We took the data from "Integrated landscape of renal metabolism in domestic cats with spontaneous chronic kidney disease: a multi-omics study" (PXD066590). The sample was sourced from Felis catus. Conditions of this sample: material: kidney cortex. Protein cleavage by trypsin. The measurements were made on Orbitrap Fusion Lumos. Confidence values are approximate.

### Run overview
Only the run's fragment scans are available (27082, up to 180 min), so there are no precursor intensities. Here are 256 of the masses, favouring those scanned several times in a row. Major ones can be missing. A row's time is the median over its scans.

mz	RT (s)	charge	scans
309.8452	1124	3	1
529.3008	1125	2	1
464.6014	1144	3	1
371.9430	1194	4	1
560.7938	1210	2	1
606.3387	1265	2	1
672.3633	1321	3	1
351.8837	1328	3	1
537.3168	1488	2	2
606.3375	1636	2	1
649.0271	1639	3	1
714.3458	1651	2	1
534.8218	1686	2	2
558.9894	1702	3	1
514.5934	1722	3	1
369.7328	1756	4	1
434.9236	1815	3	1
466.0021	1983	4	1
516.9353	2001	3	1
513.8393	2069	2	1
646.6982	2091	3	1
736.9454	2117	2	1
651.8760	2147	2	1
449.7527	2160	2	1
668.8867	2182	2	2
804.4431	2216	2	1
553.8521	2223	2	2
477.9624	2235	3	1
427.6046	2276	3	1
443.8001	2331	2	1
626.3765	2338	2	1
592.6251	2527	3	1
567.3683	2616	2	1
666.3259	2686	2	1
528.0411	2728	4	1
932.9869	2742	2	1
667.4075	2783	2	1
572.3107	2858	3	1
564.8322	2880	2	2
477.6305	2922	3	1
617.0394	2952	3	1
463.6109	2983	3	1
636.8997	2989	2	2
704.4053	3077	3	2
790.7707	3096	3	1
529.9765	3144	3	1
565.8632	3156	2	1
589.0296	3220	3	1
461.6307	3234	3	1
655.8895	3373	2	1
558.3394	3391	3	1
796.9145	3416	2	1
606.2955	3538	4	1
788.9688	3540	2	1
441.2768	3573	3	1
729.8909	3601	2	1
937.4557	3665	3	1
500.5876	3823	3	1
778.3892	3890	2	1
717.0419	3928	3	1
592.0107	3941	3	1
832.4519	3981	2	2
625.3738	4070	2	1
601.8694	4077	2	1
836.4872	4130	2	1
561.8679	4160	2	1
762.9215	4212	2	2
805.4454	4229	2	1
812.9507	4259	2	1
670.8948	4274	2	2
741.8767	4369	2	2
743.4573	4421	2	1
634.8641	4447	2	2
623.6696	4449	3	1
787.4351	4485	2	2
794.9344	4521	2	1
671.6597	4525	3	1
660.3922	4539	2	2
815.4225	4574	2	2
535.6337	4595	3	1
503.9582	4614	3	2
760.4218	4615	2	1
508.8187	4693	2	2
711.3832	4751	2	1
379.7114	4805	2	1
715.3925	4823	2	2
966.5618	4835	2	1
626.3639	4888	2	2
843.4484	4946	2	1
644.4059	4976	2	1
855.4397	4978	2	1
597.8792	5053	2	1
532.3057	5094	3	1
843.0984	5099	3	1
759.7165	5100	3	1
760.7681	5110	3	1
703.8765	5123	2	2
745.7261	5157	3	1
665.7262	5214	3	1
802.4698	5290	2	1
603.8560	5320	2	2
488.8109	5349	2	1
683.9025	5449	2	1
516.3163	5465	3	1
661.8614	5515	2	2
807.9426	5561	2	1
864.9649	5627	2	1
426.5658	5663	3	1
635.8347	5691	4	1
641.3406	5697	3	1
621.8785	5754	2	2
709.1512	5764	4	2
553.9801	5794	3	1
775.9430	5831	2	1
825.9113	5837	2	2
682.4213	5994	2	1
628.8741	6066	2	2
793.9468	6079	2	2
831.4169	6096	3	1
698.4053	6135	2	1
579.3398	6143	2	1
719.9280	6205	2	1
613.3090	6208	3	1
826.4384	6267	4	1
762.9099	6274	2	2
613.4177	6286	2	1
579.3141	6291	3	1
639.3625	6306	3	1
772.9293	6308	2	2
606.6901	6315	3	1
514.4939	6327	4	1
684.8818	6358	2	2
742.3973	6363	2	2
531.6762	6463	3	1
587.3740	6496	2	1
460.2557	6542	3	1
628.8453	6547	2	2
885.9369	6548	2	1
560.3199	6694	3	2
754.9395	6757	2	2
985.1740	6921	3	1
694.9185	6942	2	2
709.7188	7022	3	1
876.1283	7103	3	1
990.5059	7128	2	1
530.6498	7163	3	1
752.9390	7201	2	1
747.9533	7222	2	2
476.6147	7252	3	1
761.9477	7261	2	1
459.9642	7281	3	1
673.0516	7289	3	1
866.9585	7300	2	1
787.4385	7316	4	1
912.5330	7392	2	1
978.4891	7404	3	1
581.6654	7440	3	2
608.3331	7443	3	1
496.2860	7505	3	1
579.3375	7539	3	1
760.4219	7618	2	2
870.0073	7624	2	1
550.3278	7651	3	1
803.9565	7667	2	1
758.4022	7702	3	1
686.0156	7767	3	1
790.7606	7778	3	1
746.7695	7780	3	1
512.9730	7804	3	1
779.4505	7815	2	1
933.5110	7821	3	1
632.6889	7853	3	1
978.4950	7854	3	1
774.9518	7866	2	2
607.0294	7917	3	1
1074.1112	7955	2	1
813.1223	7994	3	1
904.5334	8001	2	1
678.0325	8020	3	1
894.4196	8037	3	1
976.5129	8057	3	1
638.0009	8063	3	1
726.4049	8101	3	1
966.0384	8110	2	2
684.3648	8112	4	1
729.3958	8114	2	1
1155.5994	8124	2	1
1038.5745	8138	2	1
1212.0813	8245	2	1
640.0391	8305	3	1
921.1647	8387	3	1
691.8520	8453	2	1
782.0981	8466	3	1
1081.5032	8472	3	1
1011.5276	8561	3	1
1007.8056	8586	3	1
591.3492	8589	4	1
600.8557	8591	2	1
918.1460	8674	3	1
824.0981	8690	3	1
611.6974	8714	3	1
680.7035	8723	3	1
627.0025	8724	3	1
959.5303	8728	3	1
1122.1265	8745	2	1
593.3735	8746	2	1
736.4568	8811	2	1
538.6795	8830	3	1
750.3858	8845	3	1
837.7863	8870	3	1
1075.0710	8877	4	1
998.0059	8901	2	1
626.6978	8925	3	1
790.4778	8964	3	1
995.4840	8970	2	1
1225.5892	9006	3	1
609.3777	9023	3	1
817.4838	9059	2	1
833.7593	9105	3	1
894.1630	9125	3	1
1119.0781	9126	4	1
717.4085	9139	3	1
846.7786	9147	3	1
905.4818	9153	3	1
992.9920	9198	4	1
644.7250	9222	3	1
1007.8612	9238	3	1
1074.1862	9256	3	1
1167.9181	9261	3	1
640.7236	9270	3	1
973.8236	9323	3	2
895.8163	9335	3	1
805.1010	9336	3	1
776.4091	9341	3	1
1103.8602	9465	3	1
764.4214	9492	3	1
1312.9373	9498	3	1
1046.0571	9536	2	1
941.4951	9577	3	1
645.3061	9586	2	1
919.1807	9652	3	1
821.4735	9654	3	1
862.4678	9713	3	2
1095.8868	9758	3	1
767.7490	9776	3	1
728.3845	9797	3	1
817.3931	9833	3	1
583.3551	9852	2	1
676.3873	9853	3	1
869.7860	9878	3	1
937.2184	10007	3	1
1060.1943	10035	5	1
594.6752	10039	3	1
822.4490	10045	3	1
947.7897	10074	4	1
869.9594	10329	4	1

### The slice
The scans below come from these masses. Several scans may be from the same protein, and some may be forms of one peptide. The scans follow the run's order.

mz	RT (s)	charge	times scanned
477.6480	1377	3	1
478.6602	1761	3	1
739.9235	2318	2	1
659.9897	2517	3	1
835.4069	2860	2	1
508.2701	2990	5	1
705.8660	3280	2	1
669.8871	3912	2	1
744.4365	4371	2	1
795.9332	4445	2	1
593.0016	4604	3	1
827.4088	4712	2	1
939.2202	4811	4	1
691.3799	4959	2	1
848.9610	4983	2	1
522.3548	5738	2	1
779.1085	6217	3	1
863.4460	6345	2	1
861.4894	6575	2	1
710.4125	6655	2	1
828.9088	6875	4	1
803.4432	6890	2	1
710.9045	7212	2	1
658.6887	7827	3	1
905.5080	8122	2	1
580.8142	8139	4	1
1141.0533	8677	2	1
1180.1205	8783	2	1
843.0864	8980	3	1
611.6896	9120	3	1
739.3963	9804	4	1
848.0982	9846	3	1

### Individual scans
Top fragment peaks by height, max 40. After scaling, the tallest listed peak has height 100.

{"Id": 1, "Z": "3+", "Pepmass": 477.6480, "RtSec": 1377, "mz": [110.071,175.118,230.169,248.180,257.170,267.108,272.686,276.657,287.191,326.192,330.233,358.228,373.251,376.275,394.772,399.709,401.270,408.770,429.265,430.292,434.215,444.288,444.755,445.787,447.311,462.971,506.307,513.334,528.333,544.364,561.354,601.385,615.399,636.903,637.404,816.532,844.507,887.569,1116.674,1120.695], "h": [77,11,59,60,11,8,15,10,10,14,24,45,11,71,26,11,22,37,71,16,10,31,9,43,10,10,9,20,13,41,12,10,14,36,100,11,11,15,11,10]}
Leading candidate: (tmt)-K(tmt)TGAAPAK(tmt)
Chance of being right: 99%
Labelled peaks: {"tag ion": 230.169, "y3(2+)": 272.686, "b3(2+)": 373.251, "y1": 376.275, "b4(2+)": 408.770, "b5(2+)": 444.288, "y2": 447.311, "b7(2+)": 528.333, "y3": 544.364, "y4": 615.399, "b4": 816.532, "y7": 844.507, "b5": 887.569}

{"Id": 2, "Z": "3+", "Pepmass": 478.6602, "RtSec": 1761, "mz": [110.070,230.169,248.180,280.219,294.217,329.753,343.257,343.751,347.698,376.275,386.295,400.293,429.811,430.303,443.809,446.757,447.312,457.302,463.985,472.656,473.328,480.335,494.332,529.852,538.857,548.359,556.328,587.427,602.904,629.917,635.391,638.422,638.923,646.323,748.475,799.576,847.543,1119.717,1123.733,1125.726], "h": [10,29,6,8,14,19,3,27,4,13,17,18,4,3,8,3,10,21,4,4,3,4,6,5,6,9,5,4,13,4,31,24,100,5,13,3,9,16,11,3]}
Leading candidate: (tmt)-K(tmt)VISTAK(tmt)
Chance of being right: 99%
Labelled peaks: {"tag ion": 230.169, "b1(2+)": 294.217, "b2(2+)": 343.751, "y1": 376.275, "b3(2+)": 400.293, "b4(2+)": 443.809, "y2": 447.312, "parent-H2O(3+)": 472.656, "b5(2+)": 494.332, "b6(2+)": 529.852, "y3": 548.359, "b1": 587.427, "y4": 635.391, "y5": 748.475, "b3": 799.576, "y6": 847.543}

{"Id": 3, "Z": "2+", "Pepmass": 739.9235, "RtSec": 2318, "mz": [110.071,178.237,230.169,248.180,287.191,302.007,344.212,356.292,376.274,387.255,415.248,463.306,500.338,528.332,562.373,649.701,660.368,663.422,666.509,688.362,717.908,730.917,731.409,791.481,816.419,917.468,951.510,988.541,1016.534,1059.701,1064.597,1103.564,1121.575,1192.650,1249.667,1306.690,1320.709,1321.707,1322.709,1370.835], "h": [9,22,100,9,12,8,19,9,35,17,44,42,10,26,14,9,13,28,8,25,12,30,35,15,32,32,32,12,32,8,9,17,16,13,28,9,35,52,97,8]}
Leading candidate: (tmt)-GGALC(cam)QTVSK(tmt)
Chance of being right: 99%
Labelled peaks: {"tag ion": 230.169, "b1": 287.191, "b2": 344.212, "y1": 376.274, "a3": 387.255, "b3": 415.248, "y2": 463.306, "a4": 500.338, "b4": 528.332, "y3": 562.373, "a5": 660.368, "y4": 663.422, "b5": 688.362, "parent-H2O(2+)": 730.917, "parent-NH3(2+)": 731.409, "y5": 791.481, "b6": 816.419, "b7": 917.468, "y6": 951.510, "a8": 988.541, "b8": 1016.534, "y7": 1064.597, "b9": 1103.564, "y9": 1192.650}

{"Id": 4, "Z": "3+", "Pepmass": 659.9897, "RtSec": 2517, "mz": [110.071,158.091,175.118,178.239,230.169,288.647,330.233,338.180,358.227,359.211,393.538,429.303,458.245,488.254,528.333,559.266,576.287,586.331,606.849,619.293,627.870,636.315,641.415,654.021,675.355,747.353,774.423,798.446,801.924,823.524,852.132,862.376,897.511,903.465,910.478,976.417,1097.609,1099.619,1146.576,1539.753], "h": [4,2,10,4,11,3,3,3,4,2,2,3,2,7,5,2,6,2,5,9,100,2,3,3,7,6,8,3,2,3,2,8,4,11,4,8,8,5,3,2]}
Leading candidate: (tmt)-EEMQN(deam)NVEVVHTYR
Chance of being right: 95%
Labelled peaks: {"imm. H": 110.071, "y1-NH3": 158.091, "y1": 175.118, "tag ion": 230.169, "y4(2+)": 288.647, "y2": 338.180, "b1": 359.211, "b2": 488.254, "y4-NH3": 559.266, "y4": 576.287, "b3": 619.293, "y5": 675.355, "b4": 747.353, "y6": 774.423, "b5": 862.376, "y7": 903.465, "b6": 976.417}

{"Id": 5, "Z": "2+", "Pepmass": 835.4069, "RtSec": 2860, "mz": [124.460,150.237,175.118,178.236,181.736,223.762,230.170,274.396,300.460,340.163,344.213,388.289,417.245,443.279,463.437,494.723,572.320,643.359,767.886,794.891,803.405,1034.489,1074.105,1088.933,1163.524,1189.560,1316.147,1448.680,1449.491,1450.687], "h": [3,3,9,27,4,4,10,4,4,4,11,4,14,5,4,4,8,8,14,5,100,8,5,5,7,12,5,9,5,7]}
Leading candidate: (tmt)-NVEAM(ox)NYADIER
Chance of being right: 99%
Labelled peaks: {"y1": 175.118, "tag ion": 230.170, "b1": 344.213, "y3": 417.245, "b2": 443.279, "b3": 572.320, "b4": 643.359, "parent-CH4SO(2+)": 803.405, "y9-CH4SO": 1034.489, "y10-CH4SO": 1163.524, "b9-CH4SO": 1189.560}

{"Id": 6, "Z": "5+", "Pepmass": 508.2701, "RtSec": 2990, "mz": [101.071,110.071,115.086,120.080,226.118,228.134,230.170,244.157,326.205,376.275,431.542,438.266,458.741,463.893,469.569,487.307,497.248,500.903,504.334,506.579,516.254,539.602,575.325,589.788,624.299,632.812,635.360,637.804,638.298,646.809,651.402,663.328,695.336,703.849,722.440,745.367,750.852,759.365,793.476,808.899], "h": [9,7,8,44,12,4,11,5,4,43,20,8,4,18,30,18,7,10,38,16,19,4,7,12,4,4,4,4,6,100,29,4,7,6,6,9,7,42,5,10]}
Leading candidate: (tmt)-AHHFGHDFNPQVQAAFQK(tmt)
Chance of being right: 99%
Labelled peaks: {"imm. Q": 101.071, "imm. H": 110.071, "imm. F": 120.080, "int(PQ)": 226.118, "int(QV)": 228.134, "tag ion": 230.170, "y2-NH3(2+)": 244.157, "y3(2+)": 326.205, "y1": 376.275, "b9(3+)": 431.542, "b2": 438.266, "b6(2+)": 458.741, "b10(3+)": 463.893, "y2-NH3": 487.307, "y2": 504.334, "b11(3+)": 506.579, "b7(2+)": 516.254, "b12(3+)": 539.602, "b3": 575.325, "b8(2+)": 589.788, "b9-H2O(2+)": 637.804, "b9-NH3(2+)": 638.298, "b9(2+)": 646.809, "y3": 651.402, "b10(2+)": 695.336, "y4": 722.440, "b11-NH3(2+)": 750.852, "b11(2+)": 759.365, "y5": 793.476, "b12(2+)": 808.899}

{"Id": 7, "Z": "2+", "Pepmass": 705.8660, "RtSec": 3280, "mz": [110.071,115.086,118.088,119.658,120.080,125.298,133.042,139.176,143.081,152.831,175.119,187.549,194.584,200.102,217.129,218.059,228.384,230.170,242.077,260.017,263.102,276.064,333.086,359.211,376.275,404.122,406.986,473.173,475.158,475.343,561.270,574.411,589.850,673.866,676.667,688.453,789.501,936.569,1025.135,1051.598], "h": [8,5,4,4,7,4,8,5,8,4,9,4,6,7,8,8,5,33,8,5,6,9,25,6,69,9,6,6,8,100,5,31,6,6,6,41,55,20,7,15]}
Leading candidate: AAGC(cam)DFTNVVK(tmt)
Chance of being right: 99%
Labelled peaks: {"a2": 115.086, "imm. F": 120.080, "imm. C(cam)": 133.042, "b2": 143.081, "b3": 200.102, "int(GC(cam))": 218.059, "tag ion": 230.170, "int(DF)": 263.102, "int(C(cam)D)": 276.064, "int(GC(cam)D)": 333.086, "y1": 376.275, "int(AGC(cam)D)": 404.122, "b5": 475.158, "y2": 475.343, "y3": 574.411, "y4": 688.453, "y5": 789.501, "y6": 936.569, "y7": 1051.598}

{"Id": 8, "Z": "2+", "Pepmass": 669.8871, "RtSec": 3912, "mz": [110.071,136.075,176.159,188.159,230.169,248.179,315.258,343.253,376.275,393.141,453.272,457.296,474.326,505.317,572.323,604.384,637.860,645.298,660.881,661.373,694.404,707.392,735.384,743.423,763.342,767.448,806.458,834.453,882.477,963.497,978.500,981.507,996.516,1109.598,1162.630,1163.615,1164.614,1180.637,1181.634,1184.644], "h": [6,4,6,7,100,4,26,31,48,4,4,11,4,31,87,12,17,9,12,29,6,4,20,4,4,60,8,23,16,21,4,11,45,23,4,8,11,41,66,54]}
Leading candidate: (tmt)-INDYVEK(tmt)
Chance of being right: 99%
Labelled peaks: {"imm. Y": 136.075, "tag ion": 230.169, "a1": 315.258, "b1": 343.253, "y1": 376.275, "int(NDY)": 393.141, "b2": 457.296, "y2": 505.317, "b3": 572.323, "y3": 604.384, "parent-H2O(2+)": 660.881, "parent-NH3(2+)": 661.373, "a4": 707.392, "b4": 735.384, "y4": 767.448, "a5": 806.458, "b5": 834.453, "y5": 882.477, "b6": 963.497, "y6-H2O": 978.500, "y6": 996.516}

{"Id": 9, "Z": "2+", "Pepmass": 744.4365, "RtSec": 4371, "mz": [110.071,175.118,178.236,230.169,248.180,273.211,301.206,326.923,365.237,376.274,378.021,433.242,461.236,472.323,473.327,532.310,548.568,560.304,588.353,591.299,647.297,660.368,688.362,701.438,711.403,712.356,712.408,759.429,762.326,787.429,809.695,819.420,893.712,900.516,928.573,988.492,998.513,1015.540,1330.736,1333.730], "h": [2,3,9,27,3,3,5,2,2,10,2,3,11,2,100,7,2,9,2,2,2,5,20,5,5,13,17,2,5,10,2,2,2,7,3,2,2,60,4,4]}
Leading candidate: (tmt)-AC(cam)VQVLDPK(tmt)
Chance of being right: 99%
Labelled peaks: {"tag ion": 230.169, "a1": 273.211, "b1": 301.206, "y1": 376.274, "a2": 433.242, "b2": 461.236, "y2": 473.327, "a3": 532.310, "b3": 560.304, "y3": 588.353, "a4": 660.368, "b4": 688.362, "y4": 701.438, "b5": 787.429, "b6": 900.516, "b7-NH3": 998.513, "b7": 1015.540}

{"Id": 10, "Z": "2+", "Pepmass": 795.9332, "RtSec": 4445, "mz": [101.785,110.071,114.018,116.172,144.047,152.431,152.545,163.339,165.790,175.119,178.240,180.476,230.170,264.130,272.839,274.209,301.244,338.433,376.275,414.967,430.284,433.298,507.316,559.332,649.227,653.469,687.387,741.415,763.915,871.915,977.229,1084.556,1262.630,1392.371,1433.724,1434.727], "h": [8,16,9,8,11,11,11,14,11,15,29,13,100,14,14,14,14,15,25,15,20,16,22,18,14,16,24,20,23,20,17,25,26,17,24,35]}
Leading candidate: (tmt)-VTEQYYAMK(tmt)
Chance of being right: 99%
Labelled peaks: {"tag ion": 230.170, "a1": 301.244, "y1": 376.275, "b2": 430.284, "y2": 507.316, "b3": 559.332, "b4": 687.387, "y4": 741.415, "b7": 1084.556, "y8": 1262.630}

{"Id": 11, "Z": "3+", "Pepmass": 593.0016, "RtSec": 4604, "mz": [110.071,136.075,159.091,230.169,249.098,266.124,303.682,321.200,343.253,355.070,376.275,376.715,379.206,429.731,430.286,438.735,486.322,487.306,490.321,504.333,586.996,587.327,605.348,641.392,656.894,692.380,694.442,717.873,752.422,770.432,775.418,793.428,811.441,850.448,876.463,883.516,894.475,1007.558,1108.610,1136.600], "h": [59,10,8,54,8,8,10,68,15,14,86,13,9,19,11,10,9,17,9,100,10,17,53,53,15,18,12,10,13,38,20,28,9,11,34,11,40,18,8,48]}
Leading candidate: (tmt)-LFDSTTLEHQK(tmt)
Chance of being right: 99%
Labelled peaks: {"imm. H": 110.071, "tag ion": 230.169, "int(HQ)": 266.124, "y3(2+)": 321.200, "b1": 343.253, "y1": 376.275, "y4-H2O(2+)": 376.715, "y2-H2O": 486.322, "y2-NH3": 487.306, "b2": 490.321, "y2": 504.333, "parent-H2O(3+)": 586.996, "parent-NH3(3+)": 587.327, "b3": 605.348, "y3": 641.392, "b4": 692.380, "y10(2+)": 717.873, "y4-H2O": 752.422, "y4": 770.432, "b5-H2O": 775.418, "b5": 793.428, "b6-H2O": 876.463, "y5": 883.516, "b6": 894.475, "b7": 1007.558, "a8": 1108.610, "b8": 1136.600}

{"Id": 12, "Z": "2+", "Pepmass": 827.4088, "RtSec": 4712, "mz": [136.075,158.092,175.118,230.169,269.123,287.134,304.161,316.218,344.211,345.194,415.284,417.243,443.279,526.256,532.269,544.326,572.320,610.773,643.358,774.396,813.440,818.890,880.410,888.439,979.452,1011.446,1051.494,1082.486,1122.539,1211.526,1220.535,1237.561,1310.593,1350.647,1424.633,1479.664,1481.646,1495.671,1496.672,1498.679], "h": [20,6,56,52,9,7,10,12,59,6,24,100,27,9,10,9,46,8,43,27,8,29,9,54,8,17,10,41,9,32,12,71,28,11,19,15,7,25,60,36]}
Relative to scan 5, the neutral mass is about 16.00 Da lighter. Recurring here: that scan's b1, b2, b3, b4, y1 and y3.
Leading candidate: (tmt)-NVEAMNYADIER
Chance of being right: 99%
Labelled peaks: {"imm. Y": 136.075, "y1-NH3": 158.092, "y1": 175.118, "tag ion": 230.169, "y2-NH3": 287.134, "y2": 304.161, "a1": 316.218, "b1": 344.211, "a2": 415.284, "y3": 417.243, "b2": 443.279, "y4": 532.269, "a3": 544.326, "b3": 572.320, "b4": 643.358, "b5": 774.396, "parent-NH3(2+)": 818.890, "y7": 880.410, "b6": 888.439, "y8": 1011.446, "b7": 1051.494, "y9": 1082.486, "b8": 1122.539, "y10": 1211.526, "b9-NH3": 1220.535, "b9": 1237.561, "y11": 1310.593, "b10": 1350.647}

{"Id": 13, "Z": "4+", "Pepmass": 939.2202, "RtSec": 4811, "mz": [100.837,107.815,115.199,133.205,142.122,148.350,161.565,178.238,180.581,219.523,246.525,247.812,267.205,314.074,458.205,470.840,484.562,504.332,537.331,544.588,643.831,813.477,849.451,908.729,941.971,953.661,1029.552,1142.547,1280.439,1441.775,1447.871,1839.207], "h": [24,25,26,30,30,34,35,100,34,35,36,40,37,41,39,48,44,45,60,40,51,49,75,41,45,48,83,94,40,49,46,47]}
Leading candidate: (tmt)-HAVIYTDQEALGNETPDAHEATAQIDTEQK(tmt)
Chance of being right: 90%
Labelled peaks: {"y2": 504.332, "b3": 537.331, "b9(2+)": 643.831, "b5": 813.477, "y5": 849.451, "y15(2+)": 941.971, "b7": 1029.552, "y19(2+)": 1142.547}

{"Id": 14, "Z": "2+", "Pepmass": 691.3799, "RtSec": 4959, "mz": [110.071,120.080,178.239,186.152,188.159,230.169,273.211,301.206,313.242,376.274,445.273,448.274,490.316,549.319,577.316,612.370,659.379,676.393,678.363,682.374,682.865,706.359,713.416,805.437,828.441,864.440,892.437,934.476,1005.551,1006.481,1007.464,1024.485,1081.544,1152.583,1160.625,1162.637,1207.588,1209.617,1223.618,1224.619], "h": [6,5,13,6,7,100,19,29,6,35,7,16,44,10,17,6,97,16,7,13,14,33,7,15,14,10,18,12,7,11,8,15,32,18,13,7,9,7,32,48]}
Leading candidate: (tmt)-AFEEWNK(tmt)
Chance of being right: 99%
Labelled peaks: {"imm. F": 120.080, "tag ion": 230.169, "a1": 273.211, "b1": 301.206, "y1": 376.274, "b2": 448.274, "y2": 490.316, "a3": 549.319, "b3": 577.316, "y3": 676.393, "a4": 678.363, "parent-H2O(2+)": 682.374, "parent-NH3(2+)": 682.865, "b4": 706.359, "y4": 805.437, "a5": 864.440, "b5": 892.437, "y5": 934.476, "b6": 1006.481, "y6": 1081.544}

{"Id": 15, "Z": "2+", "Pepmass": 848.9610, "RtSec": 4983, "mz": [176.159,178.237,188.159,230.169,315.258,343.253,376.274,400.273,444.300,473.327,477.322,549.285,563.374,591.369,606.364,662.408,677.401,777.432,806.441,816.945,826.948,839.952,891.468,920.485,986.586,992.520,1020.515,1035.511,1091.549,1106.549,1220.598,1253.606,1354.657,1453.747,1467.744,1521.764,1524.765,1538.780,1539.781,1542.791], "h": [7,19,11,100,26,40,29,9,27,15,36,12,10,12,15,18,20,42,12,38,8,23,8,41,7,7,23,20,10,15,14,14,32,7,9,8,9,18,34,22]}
Leading candidate: (tmt)-LTFADNEAETK(tmt)
Chance of being right: 99%
Labelled peaks: {"tag ion": 230.169, "a1": 315.258, "b1": 343.253, "y1": 376.274, "b2": 444.300, "y2": 477.322, "a3": 563.374, "b3": 591.369, "y3": 606.364, "b4": 662.408, "y4": 677.401, "b5": 777.432, "y5": 806.441, "parent-H2O(2+)": 839.952, "b6": 891.468, "y6": 920.485, "a7": 992.520, "b7": 1020.515, "y7": 1035.511, "b8": 1091.549, "y8": 1106.549, "b9": 1220.598, "y9": 1253.606, "y10": 1354.657}

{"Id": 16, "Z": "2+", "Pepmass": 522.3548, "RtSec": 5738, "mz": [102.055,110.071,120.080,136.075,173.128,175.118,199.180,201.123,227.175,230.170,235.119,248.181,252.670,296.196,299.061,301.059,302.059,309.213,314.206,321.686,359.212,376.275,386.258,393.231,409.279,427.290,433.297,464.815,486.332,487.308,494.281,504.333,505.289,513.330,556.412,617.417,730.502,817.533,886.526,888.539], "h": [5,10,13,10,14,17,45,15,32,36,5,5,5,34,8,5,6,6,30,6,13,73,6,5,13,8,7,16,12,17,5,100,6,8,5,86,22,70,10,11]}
Leading candidate: LLSLLQK(tmt)
Chance of being right: 95%
Labelled peaks: {"int(LS-CO)": 173.128, "a2": 199.180, "int(LS)": 201.123, "b2": 227.175, "tag ion": 230.170, "b3-H2O": 296.196, "b3": 314.206, "y1": 376.275, "b4-H2O": 409.279, "b4": 427.290, "y2-NH3": 487.308, "y2": 504.333, "y3": 617.417, "y4": 730.502, "y5": 817.533}

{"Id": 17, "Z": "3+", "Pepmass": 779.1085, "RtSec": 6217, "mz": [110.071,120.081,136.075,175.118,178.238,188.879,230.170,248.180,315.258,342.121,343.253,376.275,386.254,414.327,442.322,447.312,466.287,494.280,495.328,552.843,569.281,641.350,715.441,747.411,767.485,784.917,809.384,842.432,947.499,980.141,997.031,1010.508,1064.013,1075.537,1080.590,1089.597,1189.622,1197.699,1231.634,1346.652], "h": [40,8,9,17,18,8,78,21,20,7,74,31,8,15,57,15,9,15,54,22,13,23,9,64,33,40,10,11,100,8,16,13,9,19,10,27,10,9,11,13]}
Leading candidate: (tmt)-LVPLDYGEDDK(tmt)NAAK(tmt)
Chance of being right: 99%
Labelled peaks: {"imm. Y": 136.075, "tag ion": 230.170, "a1": 315.258, "b1": 343.253, "y1": 376.275, "a2": 414.327, "b2": 442.322, "y2": 447.312, "y5(2+)": 495.328, "y6(2+)": 552.843, "b5": 767.485, "y10(2+)": 784.917, "y11(2+)": 842.432, "y13(2+)": 947.499, "y14(2+)": 997.031, "b9": 1231.634}

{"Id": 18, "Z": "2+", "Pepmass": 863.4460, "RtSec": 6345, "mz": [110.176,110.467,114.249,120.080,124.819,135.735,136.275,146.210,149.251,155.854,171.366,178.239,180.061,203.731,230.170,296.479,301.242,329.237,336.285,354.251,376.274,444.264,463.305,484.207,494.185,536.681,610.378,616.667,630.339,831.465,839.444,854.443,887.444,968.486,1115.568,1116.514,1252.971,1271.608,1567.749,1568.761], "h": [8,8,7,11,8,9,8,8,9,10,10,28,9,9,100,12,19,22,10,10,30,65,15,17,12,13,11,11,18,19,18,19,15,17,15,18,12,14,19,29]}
Leading candidate: (tmt)-VDWQENDFSK(tmt)
Chance of being right: 99%
Labelled peaks: {"imm. F": 120.080, "tag ion": 230.170, "a1": 301.242, "b1": 329.237, "y1": 376.274, "b2": 444.264, "y2": 463.305, "y3": 610.378, "b3": 630.339, "y5": 839.444, "parent-H2O(2+)": 854.443, "b5": 887.444, "y6": 968.486, "b7": 1116.514}

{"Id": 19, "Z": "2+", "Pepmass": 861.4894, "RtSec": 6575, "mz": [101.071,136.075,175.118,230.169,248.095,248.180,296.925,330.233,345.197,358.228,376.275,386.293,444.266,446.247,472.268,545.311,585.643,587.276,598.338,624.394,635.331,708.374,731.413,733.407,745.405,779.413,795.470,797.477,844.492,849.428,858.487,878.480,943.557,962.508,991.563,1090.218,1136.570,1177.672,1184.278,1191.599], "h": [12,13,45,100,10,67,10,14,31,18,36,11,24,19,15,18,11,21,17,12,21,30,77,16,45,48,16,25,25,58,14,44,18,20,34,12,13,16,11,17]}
Leading candidate: (tmt)-DTVYAVIPEEK(tmt)
Chance of being right: 99%
Labelled peaks: {"imm. Y": 136.075, "tag ion": 230.169, "b1": 345.197, "y1": 376.275, "b2": 446.247, "b3": 545.311, "b4": 708.374, "y4": 731.413, "b5": 779.413, "y5": 844.492, "b6": 878.480, "y6": 943.557, "b7": 991.563, "y8": 1177.672}

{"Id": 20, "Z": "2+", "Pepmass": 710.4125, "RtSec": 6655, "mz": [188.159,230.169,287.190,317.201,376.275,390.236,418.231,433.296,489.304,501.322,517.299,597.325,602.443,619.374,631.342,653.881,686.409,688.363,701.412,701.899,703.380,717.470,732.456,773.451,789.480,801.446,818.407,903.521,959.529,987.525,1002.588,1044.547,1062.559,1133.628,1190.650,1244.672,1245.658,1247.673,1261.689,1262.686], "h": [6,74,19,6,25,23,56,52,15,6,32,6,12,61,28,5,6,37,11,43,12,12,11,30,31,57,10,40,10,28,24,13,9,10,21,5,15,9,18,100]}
Leading candidate: (tmt)-GMVNGLWGK(tmt)
Chance of being right: 99%
Labelled peaks: {"tag ion": 230.169, "b1": 287.190, "y1": 376.275, "a2": 390.236, "b2": 418.231, "y2": 433.296, "a3": 489.304, "b3": 517.299, "y3": 619.374, "b4": 631.342, "b5": 688.363, "parent-H2O(2+)": 701.412, "parent-NH3(2+)": 701.899, "y4": 732.456, "a6": 773.451, "y5": 789.480, "b6": 801.446, "y6": 903.521, "a7": 959.529, "b7": 987.525, "y7": 1002.588, "b8": 1044.547, "y8": 1133.628}

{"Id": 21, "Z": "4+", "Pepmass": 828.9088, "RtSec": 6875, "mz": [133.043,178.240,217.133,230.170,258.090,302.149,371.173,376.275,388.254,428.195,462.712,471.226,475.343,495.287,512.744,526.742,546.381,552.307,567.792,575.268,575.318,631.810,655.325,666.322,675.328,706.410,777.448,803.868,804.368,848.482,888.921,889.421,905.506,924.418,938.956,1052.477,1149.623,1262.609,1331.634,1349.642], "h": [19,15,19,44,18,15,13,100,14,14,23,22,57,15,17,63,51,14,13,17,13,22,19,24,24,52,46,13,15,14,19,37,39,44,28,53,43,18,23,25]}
Leading candidate: (tmt)-HQGPC(cam)DQPLSPC(cam)LGVQC(cam)PFGAAC(cam)AVK(tmt)
Chance of being right: 99%
Labelled peaks: {"imm. C(cam)": 133.043, "tag ion": 230.170, "int(PC(cam))": 258.090, "int(PFG)": 302.149, "int(PC(cam)L)": 371.173, "y1": 376.275, "int(PC(cam)LG)": 428.195, "b6(2+)": 462.712, "y2": 475.343, "b2": 495.287, "b7(2+)": 526.742, "y3": 546.381, "b3": 552.307, "b8(2+)": 575.268, "y9(2+)": 575.318, "b9(2+)": 631.810, "int(PC(cam)LGVQ)": 655.325, "b10-H2O(2+)": 666.322, "b10(2+)": 675.328, "y4": 706.410, "y5": 777.448, "b12(2+)": 803.868, "b12(2+) isotope": 804.368, "y6": 848.482, "b14(2+)": 888.921, "b14(2+) isotope": 889.421, "y7": 905.506, "b6": 924.418, "b7": 1052.477, "y9": 1149.623, "b9": 1262.609, "b10-H2O": 1331.634, "b10": 1349.642}

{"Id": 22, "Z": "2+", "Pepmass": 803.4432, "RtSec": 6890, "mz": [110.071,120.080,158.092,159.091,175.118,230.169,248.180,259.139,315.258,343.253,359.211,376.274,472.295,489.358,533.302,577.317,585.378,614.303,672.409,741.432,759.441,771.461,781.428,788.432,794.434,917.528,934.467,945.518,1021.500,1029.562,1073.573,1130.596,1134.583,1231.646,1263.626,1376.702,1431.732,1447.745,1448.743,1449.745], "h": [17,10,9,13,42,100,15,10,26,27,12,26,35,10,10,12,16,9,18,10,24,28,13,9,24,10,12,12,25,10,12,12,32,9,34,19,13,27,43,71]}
Leading candidate: (tmt)-LELSSWQGTVTR
Chance of being right: 99%
Labelled peaks: {"y1-NH3": 158.092, "imm. W": 159.091, "y1": 175.118, "tag ion": 230.169, "y2-NH3": 259.139, "a1": 315.258, "b1": 343.253, "b2": 472.295, "y5": 533.302, "b3": 585.378, "b4": 672.409, "b5-H2O": 741.432, "b5": 759.441, "parent-H2O(2+)": 794.434, "a6": 917.528, "y8": 934.467, "b6": 945.518, "y9": 1021.500, "b7": 1073.573, "b8": 1130.596, "y10": 1134.583, "b9": 1231.646, "y11": 1263.626}

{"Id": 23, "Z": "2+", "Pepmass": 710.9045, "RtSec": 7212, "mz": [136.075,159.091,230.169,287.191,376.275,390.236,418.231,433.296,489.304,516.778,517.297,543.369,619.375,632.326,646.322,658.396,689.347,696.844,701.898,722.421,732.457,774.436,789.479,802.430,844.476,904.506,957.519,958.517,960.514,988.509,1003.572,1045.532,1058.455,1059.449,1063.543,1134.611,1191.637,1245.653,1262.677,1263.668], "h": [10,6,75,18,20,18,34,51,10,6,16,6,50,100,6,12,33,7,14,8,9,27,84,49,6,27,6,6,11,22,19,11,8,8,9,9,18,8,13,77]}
Against scan 20, the neutral mass is about 0.98 Da heavier. The peaks in common include that scan's b1, b2, b3, y1, y2, y3, y4 and y5. Shifted by that mass: that scan's b4 to 632.326, b5 to 689.347, b6 to 802.430, b7 to 988.509, b8 to 1045.532.
Leading candidate: (tmt)-GMVN(deam)GLWGK(tmt)
Chance of being right: 99%
Labelled peaks: {"imm. W": 159.091, "tag ion": 230.169, "b1": 287.191, "y1": 376.275, "a2": 390.236, "b2": 418.231, "y2": 433.296, "a3": 489.304, "b3": 517.297, "y3": 619.375, "b4": 632.326, "b5": 689.347, "parent-H2O(2+)": 701.898, "y4": 732.457, "a6": 774.436, "y5": 789.479, "b6": 802.430, "y6": 904.506, "a7": 960.514, "b7": 988.509, "y7": 1003.572, "b8": 1045.532, "y8": 1134.611}

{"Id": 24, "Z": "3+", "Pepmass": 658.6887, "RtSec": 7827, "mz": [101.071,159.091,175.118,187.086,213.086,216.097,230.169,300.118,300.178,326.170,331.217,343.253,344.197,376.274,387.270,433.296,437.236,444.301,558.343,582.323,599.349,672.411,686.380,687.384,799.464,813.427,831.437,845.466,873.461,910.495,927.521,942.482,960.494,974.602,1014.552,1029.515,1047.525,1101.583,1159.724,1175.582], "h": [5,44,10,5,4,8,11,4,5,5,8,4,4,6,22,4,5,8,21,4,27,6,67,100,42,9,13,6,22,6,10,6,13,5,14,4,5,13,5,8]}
Leading candidate: unknown

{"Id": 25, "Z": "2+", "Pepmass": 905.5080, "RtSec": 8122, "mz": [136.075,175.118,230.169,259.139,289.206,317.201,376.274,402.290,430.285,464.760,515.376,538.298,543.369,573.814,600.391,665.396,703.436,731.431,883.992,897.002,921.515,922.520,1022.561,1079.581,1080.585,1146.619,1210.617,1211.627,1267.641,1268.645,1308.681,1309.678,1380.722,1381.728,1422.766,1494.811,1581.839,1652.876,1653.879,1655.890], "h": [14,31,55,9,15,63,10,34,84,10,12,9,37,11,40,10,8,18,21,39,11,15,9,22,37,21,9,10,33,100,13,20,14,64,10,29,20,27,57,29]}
Leading candidate: (tmt)-SIIGMGTGAGAYILTR
Chance of being right: 99%
Labelled peaks: {"imm. Y": 136.075, "y1": 175.118, "tag ion": 230.169, "y2-NH3": 259.139, "a1": 289.206, "b1": 317.201, "a2": 402.290, "b2": 430.285, "a3": 515.376, "b3": 543.369, "b4": 600.391, "y5": 665.396, "a5": 703.436, "b5": 731.431, "y9": 921.515, "y10": 1022.561, "y11": 1079.581, "y12": 1210.617, "y12 isotope": 1211.627, "y13": 1267.641, "b12": 1308.681, "b12 isotope": 1309.678, "y14": 1380.722}

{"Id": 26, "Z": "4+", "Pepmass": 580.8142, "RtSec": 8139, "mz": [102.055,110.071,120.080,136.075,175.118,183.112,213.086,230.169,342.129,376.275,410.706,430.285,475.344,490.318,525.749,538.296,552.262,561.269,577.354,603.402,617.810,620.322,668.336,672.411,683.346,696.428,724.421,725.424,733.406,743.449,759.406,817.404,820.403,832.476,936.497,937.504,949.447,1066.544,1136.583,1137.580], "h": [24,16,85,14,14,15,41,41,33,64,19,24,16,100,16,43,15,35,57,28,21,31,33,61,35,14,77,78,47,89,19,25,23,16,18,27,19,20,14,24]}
Leading candidate: (tmt)-ILSEALETLATEHHELER
Chance of being right: 98%
Labelled peaks: {"imm. E": 102.055, "imm. H": 110.071, "y1": 175.118, "tag ion": 230.169, "y6(2+)": 410.706, "y8(2+)": 525.749, "y9-H2O(2+)": 552.262, "y9(2+)": 561.269, "y10(2+)": 617.810, "y11(2+)": 668.336, "b4": 672.411, "y5": 683.346, "b5": 743.449, "y6": 820.403, "y7": 949.447}
Probable second peptide in the scan: (tmt)-SLFFPDEAINK(tmt), 3+, precursor 580.33. Ions: y1 376.275, b2 430.285, y2 490.318, b3 577.354, y3 603.402, b4 724.421, b6 936.497, b8 1136.583

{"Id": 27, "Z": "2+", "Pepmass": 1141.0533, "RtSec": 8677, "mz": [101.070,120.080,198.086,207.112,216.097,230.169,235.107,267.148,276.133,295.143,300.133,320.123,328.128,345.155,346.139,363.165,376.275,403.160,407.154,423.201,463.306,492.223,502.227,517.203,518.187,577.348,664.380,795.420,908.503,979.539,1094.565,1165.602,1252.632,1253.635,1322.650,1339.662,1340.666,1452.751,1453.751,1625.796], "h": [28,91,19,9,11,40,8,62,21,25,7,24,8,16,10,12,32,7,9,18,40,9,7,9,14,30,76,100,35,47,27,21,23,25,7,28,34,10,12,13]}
Leading candidate: FFQSFGDLSSADAIMSNSK(tmt)
Chance of being right: 99%
Labelled peaks: {"imm. Q": 101.070, "imm. F": 120.080, "int(QS-H2O)": 198.086, "int(SF-CO)": 207.112, "int(QS)": 216.097, "tag ion": 230.169, "int(SF)": 235.107, "a2": 267.148, "int(FQ)": 276.133, "b2": 295.143, "int(FGD)": 320.123, "int(FQS-H2O)": 345.155, "int(FQS)": 363.165, "y1": 376.275, "int(SFGD)": 407.154, "b3": 423.201, "y2": 463.306, "b4-H2O": 492.223, "y3": 577.348, "y4": 664.380, "y5": 795.420, "y6": 908.503, "y7": 979.539, "y8": 1094.565, "y9": 1165.602, "y10": 1252.632, "y10 isotope": 1253.635, "y11-NH3": 1322.650, "y11": 1339.662, "y11 isotope": 1340.666, "y12": 1452.751, "y12 isotope": 1453.751}

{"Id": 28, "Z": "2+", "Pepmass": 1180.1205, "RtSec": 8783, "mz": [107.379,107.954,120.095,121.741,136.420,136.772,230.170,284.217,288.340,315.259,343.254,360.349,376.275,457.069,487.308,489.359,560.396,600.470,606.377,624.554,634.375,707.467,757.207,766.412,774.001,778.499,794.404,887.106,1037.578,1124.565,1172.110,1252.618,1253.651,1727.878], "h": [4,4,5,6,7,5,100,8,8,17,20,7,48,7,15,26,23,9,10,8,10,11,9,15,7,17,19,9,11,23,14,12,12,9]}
Leading candidate: (tmt)-IGSFC(cam)LSEAGAGSDAFALK(tmt)
Chance of being right: 99%
Labelled peaks: {"tag ion": 230.170, "a1": 315.259, "b1": 343.254, "y1": 376.275, "b3": 487.308, "y2": 489.359, "y3": 560.396, "a4": 606.377, "b4": 634.375, "y4": 707.467, "a5": 766.412, "y5": 778.499, "b5": 794.404, "y8": 1037.578}

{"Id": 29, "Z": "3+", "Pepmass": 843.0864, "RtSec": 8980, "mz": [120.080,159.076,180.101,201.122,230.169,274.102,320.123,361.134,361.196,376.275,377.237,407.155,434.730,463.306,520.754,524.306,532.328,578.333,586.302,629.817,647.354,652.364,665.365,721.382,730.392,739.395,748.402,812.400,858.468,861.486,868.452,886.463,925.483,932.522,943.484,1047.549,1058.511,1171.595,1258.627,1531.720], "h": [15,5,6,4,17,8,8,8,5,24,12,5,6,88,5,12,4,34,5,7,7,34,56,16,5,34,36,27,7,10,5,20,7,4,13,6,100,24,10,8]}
Leading candidate: (tmt)-FFQSFGDLSSADAIM(ox)SN(deam)SK(tmt)
Chance of being right: 99%
Labelled peaks: {"imm. F": 120.080, "int(SA)": 159.076, "int(LS)": 201.122, "tag ion": 230.169, "int(SAD)": 274.102, "int(FGD)": 320.123, "int(SSAD)": 361.134, "y1": 376.275, "b1": 377.237, "int(SFGD)": 407.155, "y2": 463.306, "b2": 524.306, "y3": 578.333, "y4-H2O": 647.354, "b3": 652.364, "y4": 665.365, "b4-H2O": 721.382, "b4": 739.395, "y5-CH4SO": 748.402, "y5": 812.400, "a5": 858.468, "y6-CH4SO": 861.486, "b5-H2O": 868.452, "b5": 886.463, "y6": 925.483, "y7-CH4SO": 932.522, "b6": 943.484, "y8-CH4SO": 1047.549, "b7": 1058.511, "b8": 1171.595, "b9": 1258.627, "b12": 1531.720}

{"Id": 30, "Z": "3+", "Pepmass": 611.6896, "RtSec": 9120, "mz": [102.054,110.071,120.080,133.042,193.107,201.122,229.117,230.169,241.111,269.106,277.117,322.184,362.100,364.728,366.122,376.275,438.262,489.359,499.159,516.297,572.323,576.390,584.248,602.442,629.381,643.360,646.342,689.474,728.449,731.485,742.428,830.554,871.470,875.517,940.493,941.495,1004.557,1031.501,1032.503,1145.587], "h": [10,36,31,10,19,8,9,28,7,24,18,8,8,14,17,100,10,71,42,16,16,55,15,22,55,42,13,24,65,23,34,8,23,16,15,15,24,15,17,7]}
Leading candidate: (tmt)-VNEAVEC(cam)LLSLK(tmt)
Chance of being right: 99%
Labelled peaks: {"imm. E": 102.054, "imm. C(cam)": 133.042, "tag ion": 230.169, "y1": 376.275, "y2": 489.359, "b3": 572.323, "y3": 576.390, "b4": 643.360, "y4": 689.474, "b5": 742.428, "b6": 871.470, "b7": 1031.501, "b7 isotope": 1032.503}

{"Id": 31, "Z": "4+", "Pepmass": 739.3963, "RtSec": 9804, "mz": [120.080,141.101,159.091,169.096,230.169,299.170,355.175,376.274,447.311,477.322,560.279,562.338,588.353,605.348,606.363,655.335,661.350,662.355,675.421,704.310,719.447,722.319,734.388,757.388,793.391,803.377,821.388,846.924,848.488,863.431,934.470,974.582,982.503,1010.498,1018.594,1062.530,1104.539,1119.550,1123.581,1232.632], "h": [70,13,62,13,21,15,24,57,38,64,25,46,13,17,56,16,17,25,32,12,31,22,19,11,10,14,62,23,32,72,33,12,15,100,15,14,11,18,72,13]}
Leading candidate: (tmt)-M(ox)EESVIQGLFQQGLMGIEIETK(tmt)
Chance of being right: 99%
Labelled peaks: {"imm. F": 120.080, "tag ion": 230.169, "int(IQG)": 299.170, "y1": 376.274, "y2": 477.322, "y3-H2O": 588.353, "y3": 606.363, "b4-H2O": 704.310, "y4": 719.447, "b4": 722.319, "b5-CH4SO": 757.388, "a5": 793.391, "b5-H2O": 803.377, "b5": 821.388, "y5": 848.488, "b6": 934.470, "y7": 1018.594, "b7": 1062.530, "b8": 1119.550, "b9": 1232.632}

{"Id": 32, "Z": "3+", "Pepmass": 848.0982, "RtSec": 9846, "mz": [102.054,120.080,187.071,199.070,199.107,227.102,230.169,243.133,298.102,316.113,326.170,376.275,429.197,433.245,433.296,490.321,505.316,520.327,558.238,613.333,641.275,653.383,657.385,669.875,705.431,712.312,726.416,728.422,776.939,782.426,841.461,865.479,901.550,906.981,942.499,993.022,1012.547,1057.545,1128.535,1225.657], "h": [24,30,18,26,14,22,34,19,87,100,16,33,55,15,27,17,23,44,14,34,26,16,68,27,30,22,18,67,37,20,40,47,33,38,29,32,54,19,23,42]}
Leading candidate: (ac)-GSELETAMETLINVFHAHSGK(tmt)
Chance of being right: 99%
Labelled peaks: {"imm. E": 102.054, "imm. F": 120.080, "b2": 187.071, "tag ion": 230.169, "int(EL)": 243.133, "b3-H2O": 298.102, "b3": 316.113, "y1": 376.275, "b4": 429.197, "y6(2+)": 433.245, "y2": 433.296, "y3": 520.327, "b5": 558.238, "y9(2+)": 613.333, "b6-H2O": 641.275, "y4": 657.385, "y10(2+)": 669.875, "b7-H2O": 712.312, "y11(2+)": 726.416, "y5": 728.422, "y12(2+)": 776.939, "y13(2+)": 841.461, "y6": 865.479, "y14(2+)": 906.981, "y15(2+)": 942.499, "y16(2+)": 993.022, "y7": 1012.547, "y17(2+)": 1057.545, "y9": 1225.657}

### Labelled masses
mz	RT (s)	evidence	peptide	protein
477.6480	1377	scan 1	(tmt)-K(tmt)TGAAPAK(tmt)	DLST
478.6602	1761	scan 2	(tmt)-K(tmt)VISTAK(tmt)	2-iminobutanoate/2-iminopropanoate deaminase (A0ABI7YKF6)
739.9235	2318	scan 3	(tmt)-GGALC(cam)QTVSK(tmt)	AGRN
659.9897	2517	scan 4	(tmt)-EEMQN(deam)NVEVVHTYR	NDRG1
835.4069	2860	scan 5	(tmt)-NVEAM(ox)NYADIER	DLST
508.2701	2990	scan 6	(tmt)-AHHFGHDFNPQVQAAFQK(tmt)	HBB (or a close relative)
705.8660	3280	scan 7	AAGC(cam)DFTNVVK(tmt)	2-iminobutanoate/2-iminopropanoate deaminase (A0ABI7YKF6)
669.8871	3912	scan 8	(tmt)-INDYVEK(tmt)	SERPINA4
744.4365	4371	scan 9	(tmt)-AC(cam)VQVLDPK(tmt)	Chitinase domain-containing protein 1 (A0ABI7W529)
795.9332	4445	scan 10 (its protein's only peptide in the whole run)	(tmt)-VTEQYYAMK(tmt)	PRKACB (rests on one peptide)
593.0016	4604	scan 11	(tmt)-LFDSTTLEHQK(tmt)	EIF3I
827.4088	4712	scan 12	(tmt)-NVEAMNYADIER	DLST
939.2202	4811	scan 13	(tmt)-HAVIYTDQEALGNETPDAHEATAQIDTEQK(tmt)	SLK
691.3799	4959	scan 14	(tmt)-AFEEWNK(tmt)	PGD
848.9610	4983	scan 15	(tmt)-LTFADNEAETK(tmt)	EPRS1
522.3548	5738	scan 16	LLSLLQK(tmt)	SPR
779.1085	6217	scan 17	(tmt)-LVPLDYGEDDK(tmt)NAAK(tmt)	RBM25
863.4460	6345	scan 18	(tmt)-VDWQENDFSK(tmt)	ACACA
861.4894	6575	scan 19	(tmt)-DTVYAVIPEEK(tmt)	ATPAF1
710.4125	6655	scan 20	(tmt)-GMVNGLWGK(tmt)	a variant or close relative of HBB
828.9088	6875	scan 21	(tmt)-HQGPC(cam)DQPLSPC(cam)LGVQC(cam)PFGAAC(cam)AVK(tmt)	AGRN
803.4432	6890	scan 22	(tmt)-LELSSWQGTVTR	AGRN
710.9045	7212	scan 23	(tmt)-GMVN(deam)GLWGK(tmt)	a variant or close relative of HBB
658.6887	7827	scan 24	not assigned	-
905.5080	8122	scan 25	(tmt)-SIIGMGTGAGAYILTR	NDRG1
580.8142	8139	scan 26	(tmt)-ILSEALETLATEHHELER	OSBPL1A
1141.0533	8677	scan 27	FFQSFGDLSSADAIMSNSK(tmt)	a variant or close relative of HBB
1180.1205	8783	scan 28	(tmt)-IGSFC(cam)LSEAGAGSDAFALK(tmt)	ACADSB
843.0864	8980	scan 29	(tmt)-FFQSFGDLSSADAIM(ox)SN(deam)SK(tmt)	a variant or close relative of HBB
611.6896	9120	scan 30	(tmt)-VNEAVEC(cam)LLSLK(tmt)	EPRS1
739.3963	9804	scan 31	(tmt)-M(ox)EESVIQGLFQQGLMGIEIETK(tmt)	ACADSB
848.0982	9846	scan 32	(ac)-GSELETAMETLINVFHAHSGK(tmt)	S100A1

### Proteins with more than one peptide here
- Scans 1, 5 and 12: 2 peptides of Dihydrolipoyllysine-residue succinyltransferase component of 2-oxoglutarate dehydrogenase complex, mitochondrial (DLST, A0ABI8ACZ6). These scans cover residues 150-157 and 340-351 of its 459 residues.
- Scans 2 and 7: 2 peptides of 2-iminobutanoate/2-iminopropanoate deaminase (A0ABI7YKF6). These scans cover residues 171-177 and 232-242 of its 301 residues.
- Scans 3, 21 and 22: 3 peptides of Agrin (AGRN, A0ABI7YBZ4). These scans cover residues 352-377, 1425-1436 and 1479-1488 of its 1919 residues.
- Scans 4 and 25: 2 peptides of N-myc downstream-regulated gene 1 protein (NDRG1, A0ABI7WCY6). These scans cover residues 133-148 and 248-261 of its 433 residues.
- Scans 6, 20, 23, 27 and 29: 3 peptides of Hemoglobin subunit beta-A/B (HBB, P07412) or of its close relatives.
- Scans 15 and 30: 2 peptides of Glutamate--tRNA ligase (EPRS1, A0ABI7W2Q3). These scans cover residues 856-867 and 1396-1406 of its 1576 residues.
- Scans 28 and 31: 2 peptides of Short/branched chain specific acyl-CoA dehydrogenase, mitochondrial (ACADSB, A0ABI7X857). These scans cover residues 125-146 and 207-225 of its 468 residues.